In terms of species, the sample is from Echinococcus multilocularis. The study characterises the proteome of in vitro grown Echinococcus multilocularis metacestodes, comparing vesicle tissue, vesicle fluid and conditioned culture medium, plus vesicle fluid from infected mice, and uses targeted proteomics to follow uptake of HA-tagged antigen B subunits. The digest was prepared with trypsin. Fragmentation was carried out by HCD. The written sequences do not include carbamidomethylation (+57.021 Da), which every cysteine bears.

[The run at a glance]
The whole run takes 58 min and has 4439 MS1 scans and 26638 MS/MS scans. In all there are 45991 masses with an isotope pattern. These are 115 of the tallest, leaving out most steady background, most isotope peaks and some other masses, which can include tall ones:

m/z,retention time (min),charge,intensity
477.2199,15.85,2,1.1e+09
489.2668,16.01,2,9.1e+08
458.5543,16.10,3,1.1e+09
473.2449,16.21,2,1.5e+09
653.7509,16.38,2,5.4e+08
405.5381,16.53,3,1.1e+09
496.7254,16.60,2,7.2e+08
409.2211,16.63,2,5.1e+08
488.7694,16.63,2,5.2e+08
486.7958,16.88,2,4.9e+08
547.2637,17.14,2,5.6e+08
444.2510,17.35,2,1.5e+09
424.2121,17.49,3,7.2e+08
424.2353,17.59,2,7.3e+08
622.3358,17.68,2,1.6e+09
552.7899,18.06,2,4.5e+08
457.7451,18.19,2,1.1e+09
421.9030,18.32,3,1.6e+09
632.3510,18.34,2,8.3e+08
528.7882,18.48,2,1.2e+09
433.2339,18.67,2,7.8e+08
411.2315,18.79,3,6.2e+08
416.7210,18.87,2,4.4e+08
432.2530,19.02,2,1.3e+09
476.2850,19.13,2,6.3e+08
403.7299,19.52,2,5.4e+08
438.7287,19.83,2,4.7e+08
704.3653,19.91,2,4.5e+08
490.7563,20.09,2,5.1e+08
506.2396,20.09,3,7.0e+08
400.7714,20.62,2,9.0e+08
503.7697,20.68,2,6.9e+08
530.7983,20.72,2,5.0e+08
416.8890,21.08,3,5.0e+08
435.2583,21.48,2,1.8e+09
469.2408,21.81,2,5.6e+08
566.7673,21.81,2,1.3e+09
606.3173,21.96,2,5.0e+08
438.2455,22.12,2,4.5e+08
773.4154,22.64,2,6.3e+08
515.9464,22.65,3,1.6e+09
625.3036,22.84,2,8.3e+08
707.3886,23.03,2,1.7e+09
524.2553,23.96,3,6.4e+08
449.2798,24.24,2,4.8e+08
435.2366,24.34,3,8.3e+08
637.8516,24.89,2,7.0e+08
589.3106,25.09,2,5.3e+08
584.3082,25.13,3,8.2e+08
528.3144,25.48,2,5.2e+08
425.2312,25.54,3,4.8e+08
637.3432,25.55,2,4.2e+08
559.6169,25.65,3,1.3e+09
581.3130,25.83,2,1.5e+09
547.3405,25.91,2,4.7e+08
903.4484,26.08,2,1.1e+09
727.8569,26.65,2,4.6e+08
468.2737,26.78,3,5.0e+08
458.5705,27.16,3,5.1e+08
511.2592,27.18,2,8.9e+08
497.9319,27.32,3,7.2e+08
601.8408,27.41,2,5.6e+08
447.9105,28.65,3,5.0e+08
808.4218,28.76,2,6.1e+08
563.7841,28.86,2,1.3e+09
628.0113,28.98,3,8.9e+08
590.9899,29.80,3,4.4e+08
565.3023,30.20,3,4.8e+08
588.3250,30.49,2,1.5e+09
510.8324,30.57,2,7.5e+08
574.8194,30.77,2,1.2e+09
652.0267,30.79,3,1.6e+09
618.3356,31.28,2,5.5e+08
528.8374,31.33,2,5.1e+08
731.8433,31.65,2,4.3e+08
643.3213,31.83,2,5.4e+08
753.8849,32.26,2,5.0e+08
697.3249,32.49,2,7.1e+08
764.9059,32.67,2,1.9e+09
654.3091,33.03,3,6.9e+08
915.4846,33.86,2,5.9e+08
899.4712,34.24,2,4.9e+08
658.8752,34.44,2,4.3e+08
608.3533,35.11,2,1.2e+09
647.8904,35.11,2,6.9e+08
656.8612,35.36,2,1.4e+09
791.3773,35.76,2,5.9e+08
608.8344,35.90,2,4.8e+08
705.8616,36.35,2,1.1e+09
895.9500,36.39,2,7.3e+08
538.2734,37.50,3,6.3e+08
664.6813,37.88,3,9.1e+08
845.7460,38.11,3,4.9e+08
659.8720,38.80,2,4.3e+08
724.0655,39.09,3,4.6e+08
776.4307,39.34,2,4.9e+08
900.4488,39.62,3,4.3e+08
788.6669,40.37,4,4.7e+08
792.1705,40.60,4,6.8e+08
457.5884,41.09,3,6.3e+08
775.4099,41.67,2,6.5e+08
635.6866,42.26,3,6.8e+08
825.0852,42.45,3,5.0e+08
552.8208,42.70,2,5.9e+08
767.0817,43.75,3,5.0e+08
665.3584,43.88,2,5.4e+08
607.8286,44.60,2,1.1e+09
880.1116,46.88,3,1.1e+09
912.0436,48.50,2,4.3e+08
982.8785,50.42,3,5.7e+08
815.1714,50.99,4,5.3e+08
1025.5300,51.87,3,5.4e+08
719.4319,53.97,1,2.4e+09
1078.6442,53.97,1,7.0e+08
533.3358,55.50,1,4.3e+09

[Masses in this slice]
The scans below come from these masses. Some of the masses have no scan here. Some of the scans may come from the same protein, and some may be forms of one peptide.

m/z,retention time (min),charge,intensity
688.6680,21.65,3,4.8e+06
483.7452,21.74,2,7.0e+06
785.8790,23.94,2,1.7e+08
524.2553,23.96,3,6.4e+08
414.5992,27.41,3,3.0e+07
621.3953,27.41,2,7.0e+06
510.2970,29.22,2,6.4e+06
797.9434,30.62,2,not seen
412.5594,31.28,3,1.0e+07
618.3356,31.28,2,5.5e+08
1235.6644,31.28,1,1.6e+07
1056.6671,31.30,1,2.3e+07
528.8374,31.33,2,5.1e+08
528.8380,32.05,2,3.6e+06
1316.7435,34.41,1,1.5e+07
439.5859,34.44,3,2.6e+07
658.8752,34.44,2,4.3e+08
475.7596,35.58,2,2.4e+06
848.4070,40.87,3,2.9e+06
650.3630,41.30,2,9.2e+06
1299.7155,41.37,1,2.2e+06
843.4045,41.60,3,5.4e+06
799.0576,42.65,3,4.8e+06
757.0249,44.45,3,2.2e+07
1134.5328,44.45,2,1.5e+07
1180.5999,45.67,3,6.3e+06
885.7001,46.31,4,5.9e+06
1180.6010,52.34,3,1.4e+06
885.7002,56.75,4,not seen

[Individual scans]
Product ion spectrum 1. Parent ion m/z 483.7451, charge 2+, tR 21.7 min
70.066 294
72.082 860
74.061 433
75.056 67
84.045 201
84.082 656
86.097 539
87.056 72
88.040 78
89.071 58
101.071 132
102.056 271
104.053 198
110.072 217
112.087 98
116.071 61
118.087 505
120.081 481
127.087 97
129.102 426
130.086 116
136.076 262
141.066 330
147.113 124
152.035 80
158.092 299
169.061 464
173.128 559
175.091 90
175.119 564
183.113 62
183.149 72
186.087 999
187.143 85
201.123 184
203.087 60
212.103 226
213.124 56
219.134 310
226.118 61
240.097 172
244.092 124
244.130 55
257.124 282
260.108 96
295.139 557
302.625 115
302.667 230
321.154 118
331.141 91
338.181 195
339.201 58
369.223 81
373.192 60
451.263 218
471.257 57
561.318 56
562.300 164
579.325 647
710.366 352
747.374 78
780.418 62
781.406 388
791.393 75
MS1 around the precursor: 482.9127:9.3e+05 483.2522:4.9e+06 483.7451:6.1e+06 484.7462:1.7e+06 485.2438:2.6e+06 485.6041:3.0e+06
Peak assignments:
175.119 → y1 +R
338.181 → y2 +Y
451.263 → y3 +L
579.325 → y4 +Q
710.366 → y5 +M
781.406 → y6 +A
186.087 → b2 +AN
257.124 → b3 +A
321.154 → y2-NH3
561.318 → y4-H2O
562.300 → y4-NH3
169.061 → b2-NH3
240.097 → b3-NH3
158.092 → a2
331.141 → internal AMQ
373.192 → internal MQL
84.045 → immonium Q-NH3
86.097 → immonium L/I
87.056 → immonium N
101.071 → immonium Q
104.053 → immonium M
112.087 → immonium R-NH3
136.076 → immonium Y
ID: ANAMQLYR
Conf.: very high, 99%
Source protein: FERM domain containing protein 5 (EmuJ_001038100, A0A068YDM4)

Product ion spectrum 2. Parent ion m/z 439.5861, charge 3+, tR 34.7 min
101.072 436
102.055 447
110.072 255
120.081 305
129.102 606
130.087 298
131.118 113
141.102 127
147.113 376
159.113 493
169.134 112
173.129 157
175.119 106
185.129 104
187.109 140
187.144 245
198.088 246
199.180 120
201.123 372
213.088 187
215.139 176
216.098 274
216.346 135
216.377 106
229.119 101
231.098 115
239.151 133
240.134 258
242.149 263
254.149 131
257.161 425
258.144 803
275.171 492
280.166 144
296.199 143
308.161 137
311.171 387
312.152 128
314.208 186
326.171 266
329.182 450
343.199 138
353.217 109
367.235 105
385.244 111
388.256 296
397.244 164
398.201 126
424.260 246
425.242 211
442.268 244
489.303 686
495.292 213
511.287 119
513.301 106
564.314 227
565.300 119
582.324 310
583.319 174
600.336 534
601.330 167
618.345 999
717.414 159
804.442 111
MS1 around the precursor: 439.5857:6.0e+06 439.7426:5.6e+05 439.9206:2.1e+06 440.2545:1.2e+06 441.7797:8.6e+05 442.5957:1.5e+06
Peak assignments:
147.113 → y1 +K
275.171 → y2 +Q
388.256 → y3 +L
489.303 → y4 +T
618.345 → y5 +E
717.414 → y6 +V
804.442 → y7 +S
216.098 → b2 +QS
329.182 → b3 +L
442.268 → b4 +L
513.301 → b5 +A
600.336 → b6 +S
129.102 → y1-H2O
130.087 → y1-NH3
257.161 → y2-H2O
258.144 → y2-NH3
198.088 → b2-H2O
311.171 → b3-H2O
312.152 → b3-NH3
424.260 → b4-H2O
425.242 → b4-NH3
495.292 → b5-H2O
582.324 → b6-H2O
101.072 → a1
159.113 → internal SV-CO
173.129 → internal SL-CO
185.129 → internal LA
187.109 → internal SV
187.144 → internal TL-CO
201.123 → internal SL
213.088 → internal ET-H2O
215.139 → internal TL
229.119 → internal VE
231.098 → internal ET
242.149 → internal LQ
296.199 → internal SLL-H2O
314.208 → internal SLL
343.199 → internal TLQ
385.244 → internal SLLA
102.055 → immonium E
ID: QSLLASVETLQK
Conf.: very high, 99%
Source protein: L-lactate dehydrogenase (U6HPC6)

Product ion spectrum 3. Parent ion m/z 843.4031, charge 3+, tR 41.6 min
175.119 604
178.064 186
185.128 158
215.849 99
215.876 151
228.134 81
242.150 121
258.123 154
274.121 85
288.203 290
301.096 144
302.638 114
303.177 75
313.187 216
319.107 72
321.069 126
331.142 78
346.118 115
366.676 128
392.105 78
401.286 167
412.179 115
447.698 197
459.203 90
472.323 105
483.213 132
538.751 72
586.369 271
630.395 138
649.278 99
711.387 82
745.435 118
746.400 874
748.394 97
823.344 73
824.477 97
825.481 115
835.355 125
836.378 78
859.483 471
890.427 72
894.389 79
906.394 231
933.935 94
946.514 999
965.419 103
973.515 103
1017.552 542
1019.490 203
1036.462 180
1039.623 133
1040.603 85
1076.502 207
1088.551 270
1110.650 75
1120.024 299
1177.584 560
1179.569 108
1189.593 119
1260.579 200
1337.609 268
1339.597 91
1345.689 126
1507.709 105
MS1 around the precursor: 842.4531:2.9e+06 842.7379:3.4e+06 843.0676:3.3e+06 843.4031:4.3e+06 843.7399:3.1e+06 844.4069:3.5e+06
Peak assignments:
175.119 → y1 +R
288.203 → y2 +L
401.286 → y3 +I
472.323 → y4 +A
586.369 → y5 +N
746.400 → y6 +C
859.483 → y7 +L
946.514 → y8 +S
1017.552 → y9 +A
1177.584 → y10 +C
1337.609 → y11 +C
1507.709 → y13 +GL
649.278 → b6
835.355 → b7 +W
906.394 → b8 +A
1019.490 → b9 +I
1076.502 → b10 +G
538.751 → b10 2+
1189.593 → b11 +L
185.128 → internal AI
242.150 → internal AIG
258.123 → internal AW
274.121 → internal LC
301.096 → internal GCT-H2O
319.107 → internal GCT
321.069 → internal CC
331.142 → internal GLC
346.118 → internal CNA
392.105 → internal CCA
459.203 → internal LCNA
ID: MKGCTAWAIGLCCASLCNAILR selected as M+2
Conf.: very high, 99%
Source protein: L-lactate dehydrogenase (U6HPC6)

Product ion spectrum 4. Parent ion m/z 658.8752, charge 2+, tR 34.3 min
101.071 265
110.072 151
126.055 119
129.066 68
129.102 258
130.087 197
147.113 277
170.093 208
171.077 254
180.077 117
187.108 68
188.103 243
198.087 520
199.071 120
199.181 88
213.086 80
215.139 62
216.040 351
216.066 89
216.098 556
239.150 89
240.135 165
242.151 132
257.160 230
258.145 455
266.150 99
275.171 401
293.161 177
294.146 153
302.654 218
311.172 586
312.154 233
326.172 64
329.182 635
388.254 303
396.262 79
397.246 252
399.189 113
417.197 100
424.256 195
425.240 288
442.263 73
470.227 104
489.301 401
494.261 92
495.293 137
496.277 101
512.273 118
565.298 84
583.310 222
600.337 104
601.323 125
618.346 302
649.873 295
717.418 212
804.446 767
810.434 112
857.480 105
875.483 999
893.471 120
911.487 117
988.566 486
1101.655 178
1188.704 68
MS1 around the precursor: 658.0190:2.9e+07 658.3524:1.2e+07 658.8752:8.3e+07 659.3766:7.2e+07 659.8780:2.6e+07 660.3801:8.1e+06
Same neutral mass as scan 2, in a different charge state and at about the same time. The peaks in common include that scan's b6, y1, y2, y3, y4, y5, y6 and y7.
Peak assignments:
147.113 → y1 +K
275.171 → y2 +Q
388.254 → y3 +L
489.301 → y4 +T
618.346 → y5 +E
717.418 → y6 +V
804.446 → y7 +S
875.483 → y8 +A
988.566 → y9 +L
1101.655 → y10 +L
216.098 → b2 +QS
329.182 → b3 +L
442.263 → b4 +L
600.337 → b6 +AS
129.102 → y1-H2O
130.087 → y1-NH3
257.160 → y2-H2O
258.145 → y2-NH3
601.323 → y5-NH3
857.480 → y8-H2O
198.087 → b2-H2O
199.071 → b2-NH3
311.172 → b3-H2O
312.154 → b3-NH3
424.256 → b4-H2O
425.240 → b4-NH3
495.293 → b5-H2O
496.277 → b5-NH3
583.310 → b6-NH3
810.434 → b8-H2O
911.487 → b9-H2O
101.071 → a1
188.103 → a2
649.873 → parent-H2O 2+
187.108 → internal SV
215.139 → internal TL
242.151 → internal LQ
417.197 → internal SVET
ID: QSLLASVETLQK
Conf.: very high, 99%
Source protein: L-lactate dehydrogenase (U6HPC6)

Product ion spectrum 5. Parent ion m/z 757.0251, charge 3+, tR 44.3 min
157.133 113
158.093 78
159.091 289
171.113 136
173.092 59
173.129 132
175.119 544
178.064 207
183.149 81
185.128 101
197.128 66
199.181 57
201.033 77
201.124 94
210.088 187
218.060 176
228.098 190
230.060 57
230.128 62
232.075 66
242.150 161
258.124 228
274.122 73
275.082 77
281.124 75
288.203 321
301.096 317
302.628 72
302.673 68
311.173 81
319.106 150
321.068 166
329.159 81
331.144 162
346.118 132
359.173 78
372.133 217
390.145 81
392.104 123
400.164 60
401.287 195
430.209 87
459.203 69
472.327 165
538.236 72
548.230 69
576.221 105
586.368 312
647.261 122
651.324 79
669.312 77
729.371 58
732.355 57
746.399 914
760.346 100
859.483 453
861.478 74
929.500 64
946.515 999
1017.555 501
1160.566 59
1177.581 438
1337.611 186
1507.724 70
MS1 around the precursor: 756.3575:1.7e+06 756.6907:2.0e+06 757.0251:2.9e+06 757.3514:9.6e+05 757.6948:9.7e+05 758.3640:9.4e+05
Peak assignments:
175.119 → y1 +R
288.203 → y2 +L
401.287 → y3 +I
472.327 → y4 +A
586.368 → y5 +N
746.399 → y6 +C
859.483 → y7 +L
946.515 → y8 +S
1017.555 → y9 +A
1177.581 → y10 +C
1337.611 → y11 +C
669.312 → y11 2+
1507.724 → y13 +GL
218.060 → b2 +GC
319.106 → b3 +T
390.145 → b4 +A
576.221 → b5 +W
647.261 → b6 +A
760.346 → b7 +I
158.093 → y1-NH3
729.371 → y6-NH3
1160.566 → y10-NH3
301.096 → b3-H2O
372.133 → b4-H2O
548.230 → a5
732.355 → a7
157.133 → internal AI-CO
171.113 → internal IG
173.092 → internal TA
173.129 → internal SL-CO
185.128 → internal AI
201.124 → internal SL
230.128 → internal AW-CO
232.075 → internal CA
242.150 → internal AIG
258.124 → internal AW
274.122 → internal LC
275.082 → internal CN
321.068 → internal CC
329.159 → internal AWA
331.144 → internal GLC
346.118 → internal CNA
359.173 → internal TAW
392.104 → internal CCA
430.209 → internal TAWA
459.203 → internal LCNA
159.091 → immonium W
ID: GCTAWAIGLCCASLCNAILR selected as M+2
Conf.: very high, 99%
Source protein: L-lactate dehydrogenase (U6HPC6)

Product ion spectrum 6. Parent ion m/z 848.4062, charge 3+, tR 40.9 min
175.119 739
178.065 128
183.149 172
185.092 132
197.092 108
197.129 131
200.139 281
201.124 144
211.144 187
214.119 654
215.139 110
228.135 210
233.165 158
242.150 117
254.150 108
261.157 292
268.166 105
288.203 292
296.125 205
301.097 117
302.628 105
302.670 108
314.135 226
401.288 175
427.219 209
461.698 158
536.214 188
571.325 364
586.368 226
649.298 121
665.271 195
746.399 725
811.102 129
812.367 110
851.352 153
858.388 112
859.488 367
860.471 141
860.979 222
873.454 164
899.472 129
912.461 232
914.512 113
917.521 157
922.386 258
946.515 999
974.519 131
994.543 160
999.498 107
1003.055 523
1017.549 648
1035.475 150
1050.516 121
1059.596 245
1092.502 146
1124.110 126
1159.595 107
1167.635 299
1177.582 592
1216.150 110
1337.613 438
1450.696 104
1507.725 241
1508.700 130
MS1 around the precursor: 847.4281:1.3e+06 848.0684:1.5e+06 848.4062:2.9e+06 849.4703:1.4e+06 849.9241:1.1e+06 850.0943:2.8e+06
Peak assignments:
175.119 → y1 +R
288.203 → y2 +L
401.288 → y3 +I
586.368 → y5 +NA
746.399 → y6 +C
859.488 → y7 +L
946.515 → y8 +S
1017.549 → y9 +A
1177.582 → y10 +C
1337.613 → y11 +C
1450.696 → y12 +L
1507.725 → y13 +G
665.271 → b6
851.352 → b7 +W
922.386 → b8 +A
461.698 → b8 2+
1035.475 → b9 +I
1092.502 → b10 +G
858.388 → b8-CH4SO
201.124 → internal SL
242.150 → internal AIG
ID: M[Oxidation]KGCTAWAIGLCCASLCNAILR selected as M+1
Conf.: high, 90%
Source protein: L-lactate dehydrogenase (U6HPC6)

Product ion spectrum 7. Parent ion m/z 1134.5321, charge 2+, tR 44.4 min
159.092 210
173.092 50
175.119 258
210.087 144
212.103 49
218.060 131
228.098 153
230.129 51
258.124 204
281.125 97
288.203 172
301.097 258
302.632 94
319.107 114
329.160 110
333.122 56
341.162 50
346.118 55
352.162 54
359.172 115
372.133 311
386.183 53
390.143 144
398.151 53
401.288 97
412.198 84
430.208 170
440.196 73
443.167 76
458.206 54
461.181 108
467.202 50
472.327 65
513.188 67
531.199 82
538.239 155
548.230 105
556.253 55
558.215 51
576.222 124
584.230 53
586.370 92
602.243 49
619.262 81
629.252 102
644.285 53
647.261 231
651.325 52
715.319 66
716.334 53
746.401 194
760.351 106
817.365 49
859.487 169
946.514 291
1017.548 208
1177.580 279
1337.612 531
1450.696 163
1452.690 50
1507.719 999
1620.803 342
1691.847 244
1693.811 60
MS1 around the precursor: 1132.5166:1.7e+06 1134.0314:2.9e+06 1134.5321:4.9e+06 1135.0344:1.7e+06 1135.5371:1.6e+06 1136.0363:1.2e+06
Peak assignments:
175.119 → y1 +R
288.203 → y2 +L
401.288 → y3 +I
472.327 → y4 +A
586.370 → y5 +N
746.401 → y6 +C
859.487 → y7 +L
946.514 → y8 +S
1017.548 → y9 +A
1177.580 → y10 +C
1337.612 → y11 +C
1450.696 → y12 +L
1507.719 → y13 +G
1620.803 → y14 +I
1691.847 → y15 +A
218.060 → b2 +GC
319.107 → b3 +T
390.143 → b4 +A
576.222 → b5 +W
647.261 → b6 +A
760.351 → b7 +I
817.365 → b8 +G
301.097 → b3-H2O
372.133 → b4-H2O
558.215 → b5-H2O
629.252 → b6-H2O
548.230 → a5
619.262 → a6
173.092 → internal TA
230.129 → internal AW-CO
258.124 → internal AW
329.160 → internal AWA
333.122 → internal CTA
341.162 → internal TAW-H2O
346.118 → internal CNA
359.172 → internal TAW
430.208 → internal TAWA
159.092 → immonium W
ID: GCTAWAIGLCCASLCNAILR selected as M+1
Conf.: very high, 99%
Source protein: L-lactate dehydrogenase (U6HPC6)

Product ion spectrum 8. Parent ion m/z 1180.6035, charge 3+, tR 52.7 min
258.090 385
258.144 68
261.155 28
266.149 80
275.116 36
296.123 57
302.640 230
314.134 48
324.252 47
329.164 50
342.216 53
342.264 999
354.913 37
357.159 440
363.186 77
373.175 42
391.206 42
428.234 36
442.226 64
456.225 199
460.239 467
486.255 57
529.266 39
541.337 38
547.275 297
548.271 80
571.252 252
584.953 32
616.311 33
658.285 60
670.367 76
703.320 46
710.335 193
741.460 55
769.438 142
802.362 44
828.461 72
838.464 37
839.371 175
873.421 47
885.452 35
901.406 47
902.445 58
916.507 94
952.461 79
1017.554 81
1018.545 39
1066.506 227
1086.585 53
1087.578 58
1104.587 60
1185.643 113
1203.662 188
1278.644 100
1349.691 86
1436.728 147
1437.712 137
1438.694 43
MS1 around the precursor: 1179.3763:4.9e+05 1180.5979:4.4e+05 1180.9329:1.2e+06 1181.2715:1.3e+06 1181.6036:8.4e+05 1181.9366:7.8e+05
Peak assignments:
363.186 → y3 +SEK
460.239 → y4 +P
547.275 → y5 +S
710.335 → y6 +Y
839.371 → y7 +E
952.461 → y8 +L
1066.506 → y9 +N
1278.644 → y11 +VI
1349.691 → y12 +A
1436.728 → y13 +S
541.337 → b5
670.367 → b6 +E
769.438 → b7 +V
916.507 → b8 +F
1017.554 → b9 +T
1104.587 → b10 +S
1203.662 → b11 +V
258.144 → y2-H2O
442.226 → y4-H2O
529.266 → y5-H2O
1086.585 → b10-H2O
1087.578 → b10-NH3
1185.643 → b11-H2O
258.090 → internal PC
296.123 → internal PSE-H2O
314.134 → internal PSE
357.159 → internal VPC
456.225 → internal VPCV
486.255 → internal KEEV
571.252 → internal PCVVD
658.285 → internal PCVVDS
ID: LGIKEEVFTSVPCVVDSSGVSAVINLEYSPSEK
Conf.: very high, 99%
Source protein: L-lactate dehydrogenase (U6HPC6)

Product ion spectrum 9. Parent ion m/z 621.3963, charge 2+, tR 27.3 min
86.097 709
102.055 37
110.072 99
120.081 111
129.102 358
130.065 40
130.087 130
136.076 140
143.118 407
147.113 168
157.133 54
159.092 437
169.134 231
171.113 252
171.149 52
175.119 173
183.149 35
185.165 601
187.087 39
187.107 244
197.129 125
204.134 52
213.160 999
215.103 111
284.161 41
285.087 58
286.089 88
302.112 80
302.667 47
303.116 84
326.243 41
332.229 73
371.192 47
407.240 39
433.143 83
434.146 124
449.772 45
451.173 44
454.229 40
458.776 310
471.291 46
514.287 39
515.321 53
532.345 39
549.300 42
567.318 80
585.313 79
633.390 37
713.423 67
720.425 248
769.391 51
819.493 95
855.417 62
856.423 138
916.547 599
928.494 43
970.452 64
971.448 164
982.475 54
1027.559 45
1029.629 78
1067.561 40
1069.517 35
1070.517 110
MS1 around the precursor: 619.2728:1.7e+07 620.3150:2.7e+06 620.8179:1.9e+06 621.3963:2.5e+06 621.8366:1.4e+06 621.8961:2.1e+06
Peak assignments:
147.113 → y1 +K
204.134 → y2 +G
332.229 → y3 +K
532.345 → y5 +SL
633.390 → y6 +T
720.425 → y7 +S
819.493 → y8 +V
916.547 → y9 +P
458.776 → y9 2+
1029.629 → y10 +I
515.321 → y10 2+
213.160 → b2 +IV
326.243 → b3 +I
129.102 → y1-H2O
130.087 → y1-NH3
187.107 → y2-NH3
449.772 → y9-H2O 2+
185.165 → a2
169.134 → internal PV-CO
197.129 → internal PV
284.161 → internal PVS
86.097 → immonium L/I
ID: IVIPVSTSLKGK
Conf.: very high, 99%
Source protein: L-lactate dehydrogenase (U6HPC6)

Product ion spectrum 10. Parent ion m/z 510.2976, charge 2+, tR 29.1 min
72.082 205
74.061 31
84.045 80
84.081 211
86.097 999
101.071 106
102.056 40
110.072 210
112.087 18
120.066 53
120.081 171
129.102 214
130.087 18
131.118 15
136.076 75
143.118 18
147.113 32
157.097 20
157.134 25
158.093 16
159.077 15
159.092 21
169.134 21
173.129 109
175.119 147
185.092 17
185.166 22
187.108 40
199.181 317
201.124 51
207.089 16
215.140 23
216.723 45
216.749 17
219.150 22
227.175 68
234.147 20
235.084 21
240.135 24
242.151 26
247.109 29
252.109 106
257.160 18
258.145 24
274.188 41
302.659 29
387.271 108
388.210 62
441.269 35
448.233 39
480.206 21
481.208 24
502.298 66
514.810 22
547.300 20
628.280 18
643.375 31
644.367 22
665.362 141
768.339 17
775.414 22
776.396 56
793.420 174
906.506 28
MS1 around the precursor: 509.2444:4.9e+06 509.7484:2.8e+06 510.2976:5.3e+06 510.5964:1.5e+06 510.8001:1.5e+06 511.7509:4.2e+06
Peak assignments:
175.119 → y1 +R
274.188 → y2 +V
387.271 → y3 +I
502.298 → y4 +D
665.362 → y5 +Y
793.420 → y6 +Q
906.506 → y7 +L
227.175 → b2 +LL
158.093 → y1-NH3
257.160 → y2-NH3
775.414 → y6-H2O
776.396 → y6-NH3
388.210 → y6-H2O 2+
199.181 → a2
242.151 → internal LQ
72.082 → immonium V
84.045 → immonium Q-NH3
86.097 → immonium L/I
101.071 → immonium Q
112.087 → immonium R-NH3
136.076 → immonium Y
ID: LLQYDIVR
Conf.: very high, 99%
Source protein: FERM domain containing protein 5 (EmuJ_001038100, A0A068YDM4)

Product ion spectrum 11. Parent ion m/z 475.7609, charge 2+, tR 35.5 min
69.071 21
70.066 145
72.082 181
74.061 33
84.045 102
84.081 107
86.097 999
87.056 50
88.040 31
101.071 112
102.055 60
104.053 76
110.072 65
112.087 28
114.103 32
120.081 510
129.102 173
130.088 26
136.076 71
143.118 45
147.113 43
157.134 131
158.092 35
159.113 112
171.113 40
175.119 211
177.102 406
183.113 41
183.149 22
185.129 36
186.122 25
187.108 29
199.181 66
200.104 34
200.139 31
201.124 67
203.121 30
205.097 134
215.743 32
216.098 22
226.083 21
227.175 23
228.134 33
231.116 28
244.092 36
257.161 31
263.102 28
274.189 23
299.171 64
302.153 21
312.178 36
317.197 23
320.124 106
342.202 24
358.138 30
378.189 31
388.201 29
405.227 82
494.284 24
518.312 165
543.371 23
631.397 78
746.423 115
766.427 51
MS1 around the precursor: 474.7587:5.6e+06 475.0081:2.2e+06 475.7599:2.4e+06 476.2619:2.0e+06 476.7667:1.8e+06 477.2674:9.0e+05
Peak assignments:
175.119 → y1 +R
274.189 → y2 +V
405.227 → y3 +M
518.312 → y4 +I
631.397 → y5 +I
746.423 → y6 +D
205.097 → b2 +GF
320.124 → b3 +D
158.092 → y1-NH3
257.161 → y2-NH3
388.201 → y3-NH3
177.102 → a2
199.181 → internal II-CO
203.121 → internal MV-CO
227.175 → internal II
231.116 → internal MV
263.102 → internal FD
342.202 → internal DII
72.082 → immonium V
86.097 → immonium L/I
88.040 → immonium D
104.053 → immonium M
112.087 → immonium R-NH3
120.081 → immonium F
ID: GFDIIMVR
Conf.: very high, 99%
Source protein: FERM domain containing protein 5 (EmuJ_001038100, A0A068YDM4)

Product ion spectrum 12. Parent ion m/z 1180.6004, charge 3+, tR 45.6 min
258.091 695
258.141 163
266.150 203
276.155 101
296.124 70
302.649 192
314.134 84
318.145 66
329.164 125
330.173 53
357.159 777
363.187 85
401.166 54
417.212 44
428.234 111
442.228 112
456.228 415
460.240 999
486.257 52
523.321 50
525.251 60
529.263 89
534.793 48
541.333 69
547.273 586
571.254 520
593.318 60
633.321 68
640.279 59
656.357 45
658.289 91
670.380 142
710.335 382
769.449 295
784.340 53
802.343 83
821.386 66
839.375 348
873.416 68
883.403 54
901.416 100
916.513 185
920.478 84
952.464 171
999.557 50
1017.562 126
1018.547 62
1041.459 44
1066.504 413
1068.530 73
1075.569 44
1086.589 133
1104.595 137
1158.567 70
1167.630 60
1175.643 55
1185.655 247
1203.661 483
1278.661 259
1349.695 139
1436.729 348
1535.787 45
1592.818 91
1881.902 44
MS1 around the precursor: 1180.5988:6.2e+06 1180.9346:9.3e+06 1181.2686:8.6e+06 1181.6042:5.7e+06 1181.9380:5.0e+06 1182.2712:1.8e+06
The same precursor as scan 8, but 7 min earlier. Recurring here: that scan's y5, y6, y7, y8, y9, y11, y12 and y13.
Peak assignments:
276.155 → y2 +EK
363.187 → y3 +S
460.240 → y4 +P
547.273 → y5 +S
710.335 → y6 +Y
839.375 → y7 +E
952.464 → y8 +L
1066.504 → y9 +N
1278.661 → y11 +VI
1349.695 → y12 +A
1436.729 → y13 +S
1535.787 → y14 +V
1592.818 → y15 +G
1881.902 → y18 +DSS
541.333 → b5
670.380 → b6 +E
769.449 → b7 +V
916.513 → b8 +F
1017.562 → b9 +T
1104.595 → b10 +S
1203.661 → b11 +V
442.228 → y4-H2O
529.263 → y5-H2O
523.321 → b5-H2O
999.557 → b9-H2O
1086.589 → b10-H2O
1185.655 → b11-H2O
258.091 → internal PC
296.124 → internal PSE-H2O
314.134 → internal PSE
357.159 → internal VPC
401.166 → internal SPSE
456.228 → internal VPCV
486.257 → internal KEEV
571.254 → internal PCVVD
658.289 → internal PCVVDS
ID: LGIKEEVFTSVPCVVDSSGVSAVINLEYSPSEK
Conf.: very high, 99%
Source protein: L-lactate dehydrogenase (U6HPC6)

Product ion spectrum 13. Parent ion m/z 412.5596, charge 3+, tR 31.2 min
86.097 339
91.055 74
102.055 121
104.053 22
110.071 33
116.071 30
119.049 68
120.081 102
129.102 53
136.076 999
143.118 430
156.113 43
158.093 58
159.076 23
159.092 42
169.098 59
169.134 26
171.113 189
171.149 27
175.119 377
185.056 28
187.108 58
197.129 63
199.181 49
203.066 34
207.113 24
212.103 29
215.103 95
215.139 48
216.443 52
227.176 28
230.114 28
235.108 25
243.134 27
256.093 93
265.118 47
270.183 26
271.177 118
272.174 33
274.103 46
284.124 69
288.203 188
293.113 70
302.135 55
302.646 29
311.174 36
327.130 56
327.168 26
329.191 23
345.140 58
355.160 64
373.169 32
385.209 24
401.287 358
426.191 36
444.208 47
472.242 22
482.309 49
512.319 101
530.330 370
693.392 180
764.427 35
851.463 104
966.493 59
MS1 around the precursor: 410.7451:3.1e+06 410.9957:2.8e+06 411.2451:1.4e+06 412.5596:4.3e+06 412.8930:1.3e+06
Peak assignments:
175.119 → y1 +R
288.203 → y2 +I
401.287 → y3 +I
530.330 → y4 +E
693.392 → y5 +Y
764.427 → y6 +A
851.463 → y7 +S
966.493 → y8 +D
171.113 → b2 +AV
270.183 → b3 +V
385.209 → b4 +D
472.242 → b5 +S
158.093 → y1-NH3
271.177 → y2-NH3
512.319 → y4-H2O
143.118 → a2
159.076 → internal SA
185.056 → internal DS-H2O
187.108 → internal VD-CO
199.181 → internal II-CO
203.066 → internal DS
207.113 → internal AY-CO
215.103 → internal VD
215.139 → internal EI-CO
227.176 → internal II
235.108 → internal AY
243.134 → internal EI
256.093 → internal DSA-H2O
265.118 → internal YE-CO
274.103 → internal DSA
284.124 → internal VDS-H2O
293.113 → internal YE
302.135 → internal VDS
373.169 → internal VDSA
86.097 → immonium L/I
102.055 → immonium E
136.076 → immonium Y
ID: AVVDSAYEIIR
Conf.: very high, 99%
Source protein: L-lactate dehydrogenase (U6HPC6)

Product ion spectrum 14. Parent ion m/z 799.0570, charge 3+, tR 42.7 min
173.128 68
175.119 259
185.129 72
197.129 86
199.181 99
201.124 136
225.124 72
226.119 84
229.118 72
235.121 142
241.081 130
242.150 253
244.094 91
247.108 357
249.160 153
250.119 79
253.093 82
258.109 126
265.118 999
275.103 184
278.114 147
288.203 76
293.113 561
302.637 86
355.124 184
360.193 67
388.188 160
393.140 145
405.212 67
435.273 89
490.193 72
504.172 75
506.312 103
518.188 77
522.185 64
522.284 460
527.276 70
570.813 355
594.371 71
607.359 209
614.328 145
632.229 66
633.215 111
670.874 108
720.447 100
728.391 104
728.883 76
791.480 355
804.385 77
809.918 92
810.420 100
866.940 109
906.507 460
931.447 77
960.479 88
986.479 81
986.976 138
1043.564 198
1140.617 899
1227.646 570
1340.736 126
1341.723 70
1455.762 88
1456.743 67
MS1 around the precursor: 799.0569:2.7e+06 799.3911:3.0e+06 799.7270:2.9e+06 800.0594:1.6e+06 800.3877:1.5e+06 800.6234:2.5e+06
Peak assignments:
175.119 → y1 +R
288.203 → y2 +L
435.273 → y3 +F
506.312 → y4 +A
607.359 → y5 +T
720.447 → y6 +L
791.480 → y7 +A
906.507 → y8 +D
1043.564 → y9 +H
522.284 → y9 2+
1140.617 → y10 +P
570.813 → y10 2+
1227.646 → y11 +S
614.328 → y11 2+
1340.736 → y12 +I
670.874 → y12 2+
1455.762 → y13 +D
728.391 → y13 2+
809.918 → y14 2+ +Y
866.940 → y15 2+ +N
931.447 → y16 2+ +E
293.113 → b2 +EY
986.479 → y17-H2O 2+
986.976 → y17-NH3 2+
275.103 → b2-H2O
388.188 → b3-H2O
265.118 → a2
173.128 → internal IS-CO
185.129 → internal AL
201.124 → internal IS
229.118 → internal DI
235.121 → internal PH
242.150 → internal LQ
244.094 → internal EN
250.119 → internal NY-CO
253.093 → internal HD
258.109 → internal QE
278.114 → internal NY
393.140 → internal NYD
405.212 → internal YLQ
522.185 → internal ENYD
810.420 → y14 2+ M+1
ID: EYLQENYDISPHDALTAFLR
Conf.: very high, 99%
Source protein: FERM domain containing protein 5 (EmuJ_001038100, A0A068YDM4)

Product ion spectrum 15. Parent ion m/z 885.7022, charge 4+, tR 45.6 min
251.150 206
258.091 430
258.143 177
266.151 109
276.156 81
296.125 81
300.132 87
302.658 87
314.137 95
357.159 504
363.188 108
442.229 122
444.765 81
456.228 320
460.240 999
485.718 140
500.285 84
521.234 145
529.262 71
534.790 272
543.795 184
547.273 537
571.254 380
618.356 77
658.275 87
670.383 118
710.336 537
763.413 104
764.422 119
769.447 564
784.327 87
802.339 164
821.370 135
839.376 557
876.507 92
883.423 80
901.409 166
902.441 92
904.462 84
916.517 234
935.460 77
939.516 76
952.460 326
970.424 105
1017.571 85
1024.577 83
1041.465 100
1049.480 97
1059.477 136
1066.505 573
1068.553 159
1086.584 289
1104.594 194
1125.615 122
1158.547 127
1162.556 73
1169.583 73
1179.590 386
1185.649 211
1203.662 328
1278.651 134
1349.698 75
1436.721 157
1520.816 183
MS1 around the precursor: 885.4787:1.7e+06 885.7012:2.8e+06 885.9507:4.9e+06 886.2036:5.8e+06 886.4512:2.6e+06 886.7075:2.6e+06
Same neutral mass as scan 12, at another charge and at about the same time. Recurring here: that scan's y5, y6, y7, y8, y9, y11, y12 and y13.
Peak assignments:
276.156 → y2 +EK
363.188 → y3 +S
460.240 → y4 +P
547.273 → y5 +S
710.336 → y6 +Y
839.376 → y7 +E
952.460 → y8 +L
1066.505 → y9 +N
1179.590 → y10 +I
1278.651 → y11 +V
1349.698 → y12 +A
1436.721 → y13 +S
670.383 → b6
769.447 → b7 +V
916.517 → b8 +F
1017.571 → b9 +T
1104.594 → b10 +S
1203.662 → b11 +V
258.143 → y2-H2O
442.229 → y4-H2O
529.262 → y5-H2O
821.370 → y7-H2O
1049.480 → y9-NH3
1162.556 → y10-NH3
500.285 → b9-H2O 2+
1086.584 → b10-H2O
543.795 → b10-H2O 2+
1185.649 → b11-H2O
258.091 → internal PC
296.125 → internal PSE-H2O
314.137 → internal PSE
357.159 → internal VPC
456.228 → internal VPCV
571.254 → internal PCVVD
ID: LGIKEEVFTSVPCVVDSSGVSAVINLEYSPSEK
Conf.: very high, 99%
Source protein: L-lactate dehydrogenase (U6HPC6)

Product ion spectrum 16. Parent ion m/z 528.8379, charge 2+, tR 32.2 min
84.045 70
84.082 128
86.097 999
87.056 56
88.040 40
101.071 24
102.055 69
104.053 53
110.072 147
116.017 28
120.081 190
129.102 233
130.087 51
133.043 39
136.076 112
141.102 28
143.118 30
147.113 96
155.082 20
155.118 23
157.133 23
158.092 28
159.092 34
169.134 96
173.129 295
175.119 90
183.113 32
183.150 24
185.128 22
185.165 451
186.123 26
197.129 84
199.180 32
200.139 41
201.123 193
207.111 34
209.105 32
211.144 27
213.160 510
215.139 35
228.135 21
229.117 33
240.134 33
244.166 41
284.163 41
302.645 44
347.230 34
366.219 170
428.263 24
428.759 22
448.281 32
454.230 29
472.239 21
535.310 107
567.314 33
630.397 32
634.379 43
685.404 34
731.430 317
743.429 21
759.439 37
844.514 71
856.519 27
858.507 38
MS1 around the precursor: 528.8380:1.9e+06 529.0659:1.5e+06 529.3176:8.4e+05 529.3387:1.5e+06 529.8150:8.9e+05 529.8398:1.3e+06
Relative to scan 9, the neutral mass is about 185.12 Da lighter. Shared peaks include that scan's b2 and y1. Moved by the same mass: that scan's y5 to 347.230 (y3 here), y6 to 448.281 (y4 here), y7 to 535.310 (y5 here), y8 to 634.379 (y6 here), y9 to 731.430 (y7 here).
Peak assignments:
147.113 → y1 +K
347.230 → y3 +SL
448.281 → y4 +T
535.310 → y5 +S
634.379 → y6 +V
731.430 → y7 +P
366.219 → y7 2+
844.514 → y8 +I
213.160 → b2 +IV
129.102 → y1-H2O
130.087 → y1-NH3
185.165 → a2
169.134 → internal PV-CO
173.129 → internal SL-CO
183.113 → internal SL-H2O
183.150 → internal IP-CO
197.129 → internal PV
201.123 → internal SL
211.144 → internal IP
284.163 → internal PVS
472.239 → internal PVSTS
84.082 → immonium K-NH3
86.097 → immonium L/I
ID: IVIPVSTSLK
Conf.: very high, 99%
Source protein: L-lactate dehydrogenase (U6HPC6)

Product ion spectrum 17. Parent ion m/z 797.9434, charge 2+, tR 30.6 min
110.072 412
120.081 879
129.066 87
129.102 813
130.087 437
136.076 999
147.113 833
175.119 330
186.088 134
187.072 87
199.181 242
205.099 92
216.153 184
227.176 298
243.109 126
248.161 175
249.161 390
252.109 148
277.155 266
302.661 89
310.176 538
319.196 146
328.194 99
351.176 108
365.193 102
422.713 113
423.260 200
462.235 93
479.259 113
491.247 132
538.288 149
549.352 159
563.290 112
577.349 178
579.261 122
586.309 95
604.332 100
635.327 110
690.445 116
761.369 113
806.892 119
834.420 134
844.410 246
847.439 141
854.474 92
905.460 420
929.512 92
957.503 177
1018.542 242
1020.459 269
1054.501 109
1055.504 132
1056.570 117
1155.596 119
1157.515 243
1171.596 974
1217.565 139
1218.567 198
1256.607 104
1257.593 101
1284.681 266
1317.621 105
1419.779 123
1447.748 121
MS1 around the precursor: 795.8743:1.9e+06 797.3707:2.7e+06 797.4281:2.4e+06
Peak assignments:
147.113 → y1 +K
248.161 → y2 +T
319.196 → y3 +A
491.247 → y5 +GD
604.332 → y6 +L
834.420 → y8 +TE
905.460 → y9 +A
1018.542 → y10 +I
1155.596 → y11 +H
635.327 → y12 2+ +N
227.176 → b2 +IL
577.349 → b5 +VNH
129.102 → y1-H2O
130.087 → y1-NH3
423.260 → b4-NH3
199.181 → a2
549.352 → a5
351.176 → internal VNH
365.193 → internal NHI
110.072 → immonium H
ID: ILVNHIATELGDATK
Conf.: very high, 99%
Source protein: FERM domain containing protein 5 (EmuJ_001038100, A0A068YDM4)
Another precursor seems to contribute: TSEERLQIVDLYK, 2+, precursor 797.43. Ions: y2 310.176, y4 538.288, b8 957.503, b9 1056.570, b10 1171.596, b11 1284.681, b12 1447.748

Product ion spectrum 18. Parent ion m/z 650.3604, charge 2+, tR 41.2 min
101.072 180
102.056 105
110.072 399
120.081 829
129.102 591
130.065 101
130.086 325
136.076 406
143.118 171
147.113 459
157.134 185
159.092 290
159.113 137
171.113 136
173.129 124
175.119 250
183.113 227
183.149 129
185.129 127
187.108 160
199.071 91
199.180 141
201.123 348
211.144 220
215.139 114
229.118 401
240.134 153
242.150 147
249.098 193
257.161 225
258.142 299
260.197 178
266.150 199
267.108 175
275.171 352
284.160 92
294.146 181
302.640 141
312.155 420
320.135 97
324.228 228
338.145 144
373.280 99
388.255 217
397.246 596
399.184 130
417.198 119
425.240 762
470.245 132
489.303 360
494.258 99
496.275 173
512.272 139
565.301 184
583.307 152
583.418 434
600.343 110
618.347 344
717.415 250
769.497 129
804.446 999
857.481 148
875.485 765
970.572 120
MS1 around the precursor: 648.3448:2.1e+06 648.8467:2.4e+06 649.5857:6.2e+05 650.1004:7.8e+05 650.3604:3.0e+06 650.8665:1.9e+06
Relative to scan 4, this peptide measures about 17.03 Da lighter. The peaks in common include that scan's y1, y2, y3, y4, y5, y6, y7 and y8. Shifted by that mass: scan 4's b2 to 199.071, b3 to 312.155, b4 to 425.240, b6 to 583.307.
Peak assignments:
147.113 → y1 +K
275.171 → y2 +Q
388.255 → y3 +L
489.303 → y4 +T
618.347 → y5 +E
717.415 → y6 +V
804.446 → y7 +S
875.485 → y8 +A
199.071 → b2 +[Gln->pyro-Glu]-QS
312.155 → b3 +L
425.240 → b4 +L
496.275 → b5 +A
583.307 → b6 +S
129.102 → y1-H2O
130.086 → y1-NH3
257.161 → y2-H2O
258.142 → y2-NH3
857.481 → y8-H2O
294.146 → b3-H2O
565.301 → b6-H2O
284.160 → a3
397.246 → a4
157.134 → internal LA-CO
159.113 → internal SV-CO
173.129 → internal SL-CO
183.113 → internal SL-H2O
185.129 → internal LA
187.108 → internal SV
201.123 → internal SL
215.139 → internal TL
229.118 → internal VE
242.150 → internal LQ
417.198 → internal SVET
101.072 → immonium Q
102.056 → immonium E
ID: [Gln->pyro-Glu]-QSLLASVETLQK
Conf.: very high, 99%
Source protein: L-lactate dehydrogenase (U6HPC6)

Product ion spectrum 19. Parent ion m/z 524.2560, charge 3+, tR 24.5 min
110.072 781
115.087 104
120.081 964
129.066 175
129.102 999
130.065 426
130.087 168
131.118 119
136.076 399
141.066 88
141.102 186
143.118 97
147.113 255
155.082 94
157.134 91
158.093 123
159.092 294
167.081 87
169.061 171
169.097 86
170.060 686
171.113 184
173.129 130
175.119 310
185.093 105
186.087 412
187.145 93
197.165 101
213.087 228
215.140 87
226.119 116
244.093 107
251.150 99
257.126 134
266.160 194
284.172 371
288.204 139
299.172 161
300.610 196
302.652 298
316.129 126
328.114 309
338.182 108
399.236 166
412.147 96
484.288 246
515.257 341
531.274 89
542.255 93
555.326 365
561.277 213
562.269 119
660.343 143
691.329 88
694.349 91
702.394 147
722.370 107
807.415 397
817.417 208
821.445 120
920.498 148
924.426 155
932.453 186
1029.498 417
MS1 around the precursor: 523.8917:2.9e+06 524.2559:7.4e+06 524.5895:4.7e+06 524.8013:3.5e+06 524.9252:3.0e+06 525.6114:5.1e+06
Peak assignments:
147.113 → y1 +K
284.172 → y2 +H
484.288 → y4 +SI
555.326 → y5 +A
702.394 → y6 +F
817.417 → y7 +D
932.453 → y8 +D
1029.498 → y9 +P
515.257 → y9 2+
171.113 → b2 +IG
299.172 → b3 +Q
542.255 → b6 +AGD
129.102 → y1-H2O
130.087 → y1-NH3
266.160 → y2-H2O
143.118 → a2
244.093 → internal AGD
257.126 → internal GQA
328.114 → internal DPD
338.182 → internal SIH
110.072 → immonium H
120.081 → immonium F
ID: IGQAGDPDDFASIHK
Conf.: very high, 99%
Source protein: L-lactate dehydrogenase (U6HPC6)
Another precursor seems to contribute: KLFVGGNWK, 2+, precursor 524.80. Ions: y5 561.277, y6 660.343, y7 807.415, y8 920.498

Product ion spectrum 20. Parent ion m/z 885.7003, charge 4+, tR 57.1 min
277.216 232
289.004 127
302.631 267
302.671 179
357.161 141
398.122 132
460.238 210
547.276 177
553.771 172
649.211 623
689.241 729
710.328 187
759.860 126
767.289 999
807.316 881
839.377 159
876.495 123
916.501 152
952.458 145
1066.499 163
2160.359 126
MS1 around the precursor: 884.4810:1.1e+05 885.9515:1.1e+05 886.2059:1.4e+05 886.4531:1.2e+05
Same neutral mass as scan 12, at another charge, but 11 min later. The peaks in common include that scan's b8, y4, y5, y6, y7, y8 and y9.
Peak assignments:
460.238 → y4
547.276 → y5 +S
710.328 → y6 +Y
839.377 → y7 +E
952.458 → y8 +L
1066.499 → y9 +N
916.501 → b8
ID: LGIKEEVFTSVPCVVDSSGVSAVINLEYSPSEK
Conf.: low, 60%
Runners-up: something unlisted (low, 40%)
Source protein: L-lactate dehydrogenase (U6HPC6), if the peptide is right

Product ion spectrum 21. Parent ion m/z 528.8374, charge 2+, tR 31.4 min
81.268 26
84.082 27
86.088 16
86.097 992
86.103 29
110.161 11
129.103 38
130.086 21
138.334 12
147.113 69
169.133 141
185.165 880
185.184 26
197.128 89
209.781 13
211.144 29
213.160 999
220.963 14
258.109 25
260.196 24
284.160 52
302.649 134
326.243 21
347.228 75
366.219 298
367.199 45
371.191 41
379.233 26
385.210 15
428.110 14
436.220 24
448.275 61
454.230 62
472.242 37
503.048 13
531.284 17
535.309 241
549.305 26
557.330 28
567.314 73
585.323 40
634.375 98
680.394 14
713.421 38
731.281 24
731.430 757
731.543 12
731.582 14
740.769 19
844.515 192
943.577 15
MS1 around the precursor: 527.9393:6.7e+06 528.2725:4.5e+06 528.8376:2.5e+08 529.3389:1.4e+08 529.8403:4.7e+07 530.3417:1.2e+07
Same precursor as scan 16. The peaks in common include scan 16's y1, y3, y4, y5, y6, y7, y7 2+ and y8.
Peak assignments:
147.113 → y1 +K
260.196 → y2 +L
347.228 → y3 +S
448.275 → y4 +T
535.309 → y5 +S
634.375 → y6 +V
731.430 → y7 +P
366.219 → y7 2+
844.515 → y8 +I
943.577 → y9 +V
213.160 → b2 +IV
326.243 → b3 +I
129.103 → y1-H2O
130.086 → y1-NH3
713.421 → y7-H2O
185.165 → a2
169.133 → internal PV-CO
197.128 → internal PV
211.144 → internal IP
284.160 → internal PVS
385.210 → internal PVST
472.242 → internal PVSTS
585.323 → internal PVSTSL
84.082 → immonium K-NH3
86.097 → immonium L/I
ID: IVIPVSTSLK
Conf.: very high, 99%
Source protein: L-lactate dehydrogenase (U6HPC6)

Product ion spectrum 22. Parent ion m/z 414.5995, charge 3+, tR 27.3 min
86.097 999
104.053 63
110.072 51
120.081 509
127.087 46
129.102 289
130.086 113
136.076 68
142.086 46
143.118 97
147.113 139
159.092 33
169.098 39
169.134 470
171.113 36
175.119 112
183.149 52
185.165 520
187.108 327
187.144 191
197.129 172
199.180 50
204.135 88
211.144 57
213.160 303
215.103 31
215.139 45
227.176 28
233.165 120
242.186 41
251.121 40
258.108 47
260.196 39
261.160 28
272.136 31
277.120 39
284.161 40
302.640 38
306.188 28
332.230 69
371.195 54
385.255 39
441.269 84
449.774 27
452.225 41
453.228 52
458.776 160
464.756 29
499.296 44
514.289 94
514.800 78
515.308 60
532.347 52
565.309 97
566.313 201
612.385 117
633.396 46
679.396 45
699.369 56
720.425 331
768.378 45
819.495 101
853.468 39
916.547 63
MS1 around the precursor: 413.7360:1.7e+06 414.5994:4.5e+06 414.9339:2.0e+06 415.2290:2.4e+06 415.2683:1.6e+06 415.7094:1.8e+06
Same neutral mass as scan 9, in a different charge state and at about the same time. Shared peaks include scan 9's y2, y3, y5, y6, y7, y8, y9 and y9 2+.
Peak assignments:
147.113 → y1 +K
204.135 → y2 +G
332.230 → y3 +K
532.347 → y5 +SL
633.396 → y6 +T
720.425 → y7 +S
819.495 → y8 +V
916.547 → y9 +P
458.776 → y9 2+
306.188 → y9 3+
213.160 → b2 +IV
129.102 → y1-H2O
130.086 → y1-NH3
187.108 → y2-NH3
449.774 → y9-H2O 2+
185.165 → a2
169.134 → internal PV-CO
183.149 → internal IP-CO
197.129 → internal PV
211.144 → internal IP
242.186 → internal LK
284.161 → internal PVS
86.097 → immonium L/I
ID: IVIPVSTSLKGK
Conf.: very high, 99%
Source protein: L-lactate dehydrogenase (U6HPC6)

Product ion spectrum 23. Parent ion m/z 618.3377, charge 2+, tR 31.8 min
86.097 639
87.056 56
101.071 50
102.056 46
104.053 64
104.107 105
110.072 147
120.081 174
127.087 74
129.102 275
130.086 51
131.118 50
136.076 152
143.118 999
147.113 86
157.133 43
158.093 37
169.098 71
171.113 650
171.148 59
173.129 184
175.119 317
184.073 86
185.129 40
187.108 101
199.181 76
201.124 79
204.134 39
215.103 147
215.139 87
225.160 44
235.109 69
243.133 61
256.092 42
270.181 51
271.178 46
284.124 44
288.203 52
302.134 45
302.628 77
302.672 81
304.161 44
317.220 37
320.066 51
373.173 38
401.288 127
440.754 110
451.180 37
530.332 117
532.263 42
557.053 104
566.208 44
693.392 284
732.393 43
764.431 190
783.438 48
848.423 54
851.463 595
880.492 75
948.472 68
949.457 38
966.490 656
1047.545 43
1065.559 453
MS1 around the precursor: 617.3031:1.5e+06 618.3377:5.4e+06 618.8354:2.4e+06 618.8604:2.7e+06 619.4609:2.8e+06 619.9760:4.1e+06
Same neutral mass as scan 13, at another charge. Shared peaks include that scan's y1, y2, y3, y4, y5, y6, y7 and y8.
Peak assignments:
175.119 → y1 +R
288.203 → y2 +I
401.288 → y3 +I
530.332 → y4 +E
693.392 → y5 +Y
764.431 → y6 +A
851.463 → y7 +S
966.490 → y8 +D
1065.559 → y9 +V
171.113 → b2 +AV
270.181 → b3 +V
948.472 → b9
158.093 → y1-NH3
271.178 → y2-NH3
949.457 → y8-NH3
1047.545 → y9-H2O
143.118 → a2
187.108 → internal VD-CO
215.103 → internal VD
215.139 → internal EI-CO
235.109 → internal AY
243.133 → internal EI
284.124 → internal VDS-H2O
302.134 → internal VDS
373.173 → internal VDSA
451.180 → internal SAYE
86.097 → immonium L/I
102.056 → immonium E
136.076 → immonium Y
ID: AVVDSAYEIIR
Conf.: very high, 99%
Source protein: L-lactate dehydrogenase (U6HPC6)

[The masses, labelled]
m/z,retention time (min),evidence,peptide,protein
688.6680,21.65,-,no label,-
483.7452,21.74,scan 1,ANAMQLYR,FERM domain containing protein 5 (A0A068YDM4)
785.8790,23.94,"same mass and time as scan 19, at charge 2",IGQAGDPDDFASIHK,L-lactate dehydrogenase (U6HPC6)
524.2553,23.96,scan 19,IGQAGDPDDFASIHK,L-lactate dehydrogenase (U6HPC6)
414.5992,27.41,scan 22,IVIPVSTSLKGK,L-lactate dehydrogenase (U6HPC6)
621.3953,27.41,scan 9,IVIPVSTSLKGK,L-lactate dehydrogenase (U6HPC6)
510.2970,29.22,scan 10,LLQYDIVR,FERM domain containing protein 5 (A0A068YDM4)
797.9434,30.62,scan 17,ILVNHIATELGDATK,FERM domain containing protein 5 (A0A068YDM4)
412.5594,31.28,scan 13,AVVDSAYEIIR,L-lactate dehydrogenase (U6HPC6)
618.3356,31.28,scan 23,AVVDSAYEIIR,L-lactate dehydrogenase (U6HPC6)
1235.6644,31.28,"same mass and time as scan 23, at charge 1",AVVDSAYEIIR,L-lactate dehydrogenase (U6HPC6)
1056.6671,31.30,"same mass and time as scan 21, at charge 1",IVIPVSTSLK,L-lactate dehydrogenase (U6HPC6)
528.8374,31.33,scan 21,IVIPVSTSLK,L-lactate dehydrogenase (U6HPC6)
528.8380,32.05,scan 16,IVIPVSTSLK,L-lactate dehydrogenase (U6HPC6)
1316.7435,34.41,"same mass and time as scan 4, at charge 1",QSLLASVETLQK,L-lactate dehydrogenase (U6HPC6)
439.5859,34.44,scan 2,QSLLASVETLQK,L-lactate dehydrogenase (U6HPC6)
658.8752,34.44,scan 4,QSLLASVETLQK,L-lactate dehydrogenase (U6HPC6)
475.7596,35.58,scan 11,GFDIIMVR,FERM domain containing protein 5 (A0A068YDM4)
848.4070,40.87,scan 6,M[Oxidation]KGCTAWAIGLCCASLCNAILR selected as M+1,L-lactate dehydrogenase (U6HPC6)
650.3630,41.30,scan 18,[Gln->pyro-Glu]-QSLLASVETLQK,L-lactate dehydrogenase (U6HPC6)
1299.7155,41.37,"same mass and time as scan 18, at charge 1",[Gln->pyro-Glu]-QSLLASVETLQK,L-lactate dehydrogenase (U6HPC6)
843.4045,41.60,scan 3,MKGCTAWAIGLCCASLCNAILR selected as M+2,L-lactate dehydrogenase (U6HPC6)
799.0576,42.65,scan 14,EYLQENYDISPHDALTAFLR,FERM domain containing protein 5 (A0A068YDM4)
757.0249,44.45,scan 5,GCTAWAIGLCCASLCNAILR selected as M+2,L-lactate dehydrogenase (U6HPC6)
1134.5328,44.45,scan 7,GCTAWAIGLCCASLCNAILR selected as M+1,L-lactate dehydrogenase (U6HPC6)
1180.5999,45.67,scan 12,LGIKEEVFTSVPCVVDSSGVSAVINLEYSPSEK,L-lactate dehydrogenase (U6HPC6)
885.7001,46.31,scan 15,LGIKEEVFTSVPCVVDSSGVSAVINLEYSPSEK,L-lactate dehydrogenase (U6HPC6)
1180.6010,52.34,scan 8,LGIKEEVFTSVPCVVDSSGVSAVINLEYSPSEK,L-lactate dehydrogenase (U6HPC6)
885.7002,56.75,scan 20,LGIKEEVFTSVPCVVDSSGVSAVINLEYSPSEK (uncertain),"L-lactate dehydrogenase (U6HPC6), if the peptide is right"

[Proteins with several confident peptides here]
- Scans 1, 10, 11, 14 and 17: 5 peptides of FERM domain containing protein 5 (EmuJ_001038100, A0A068YDM4). These scans cover residues 68-82, 114-121, 184-191, 209-228 and 308-315 of its 640 residues.
- Scans 2, 3, 4, 5, 6, 7, 8, 9, 12, 13, 15, 16, 18, 19, 21, 22 and 23: 8 peptides of L-lactate dehydrogenase (U6HPC6). These scans cover residues 215-262 and 266-322 of its 329 residues. Scan 20 may belong here too.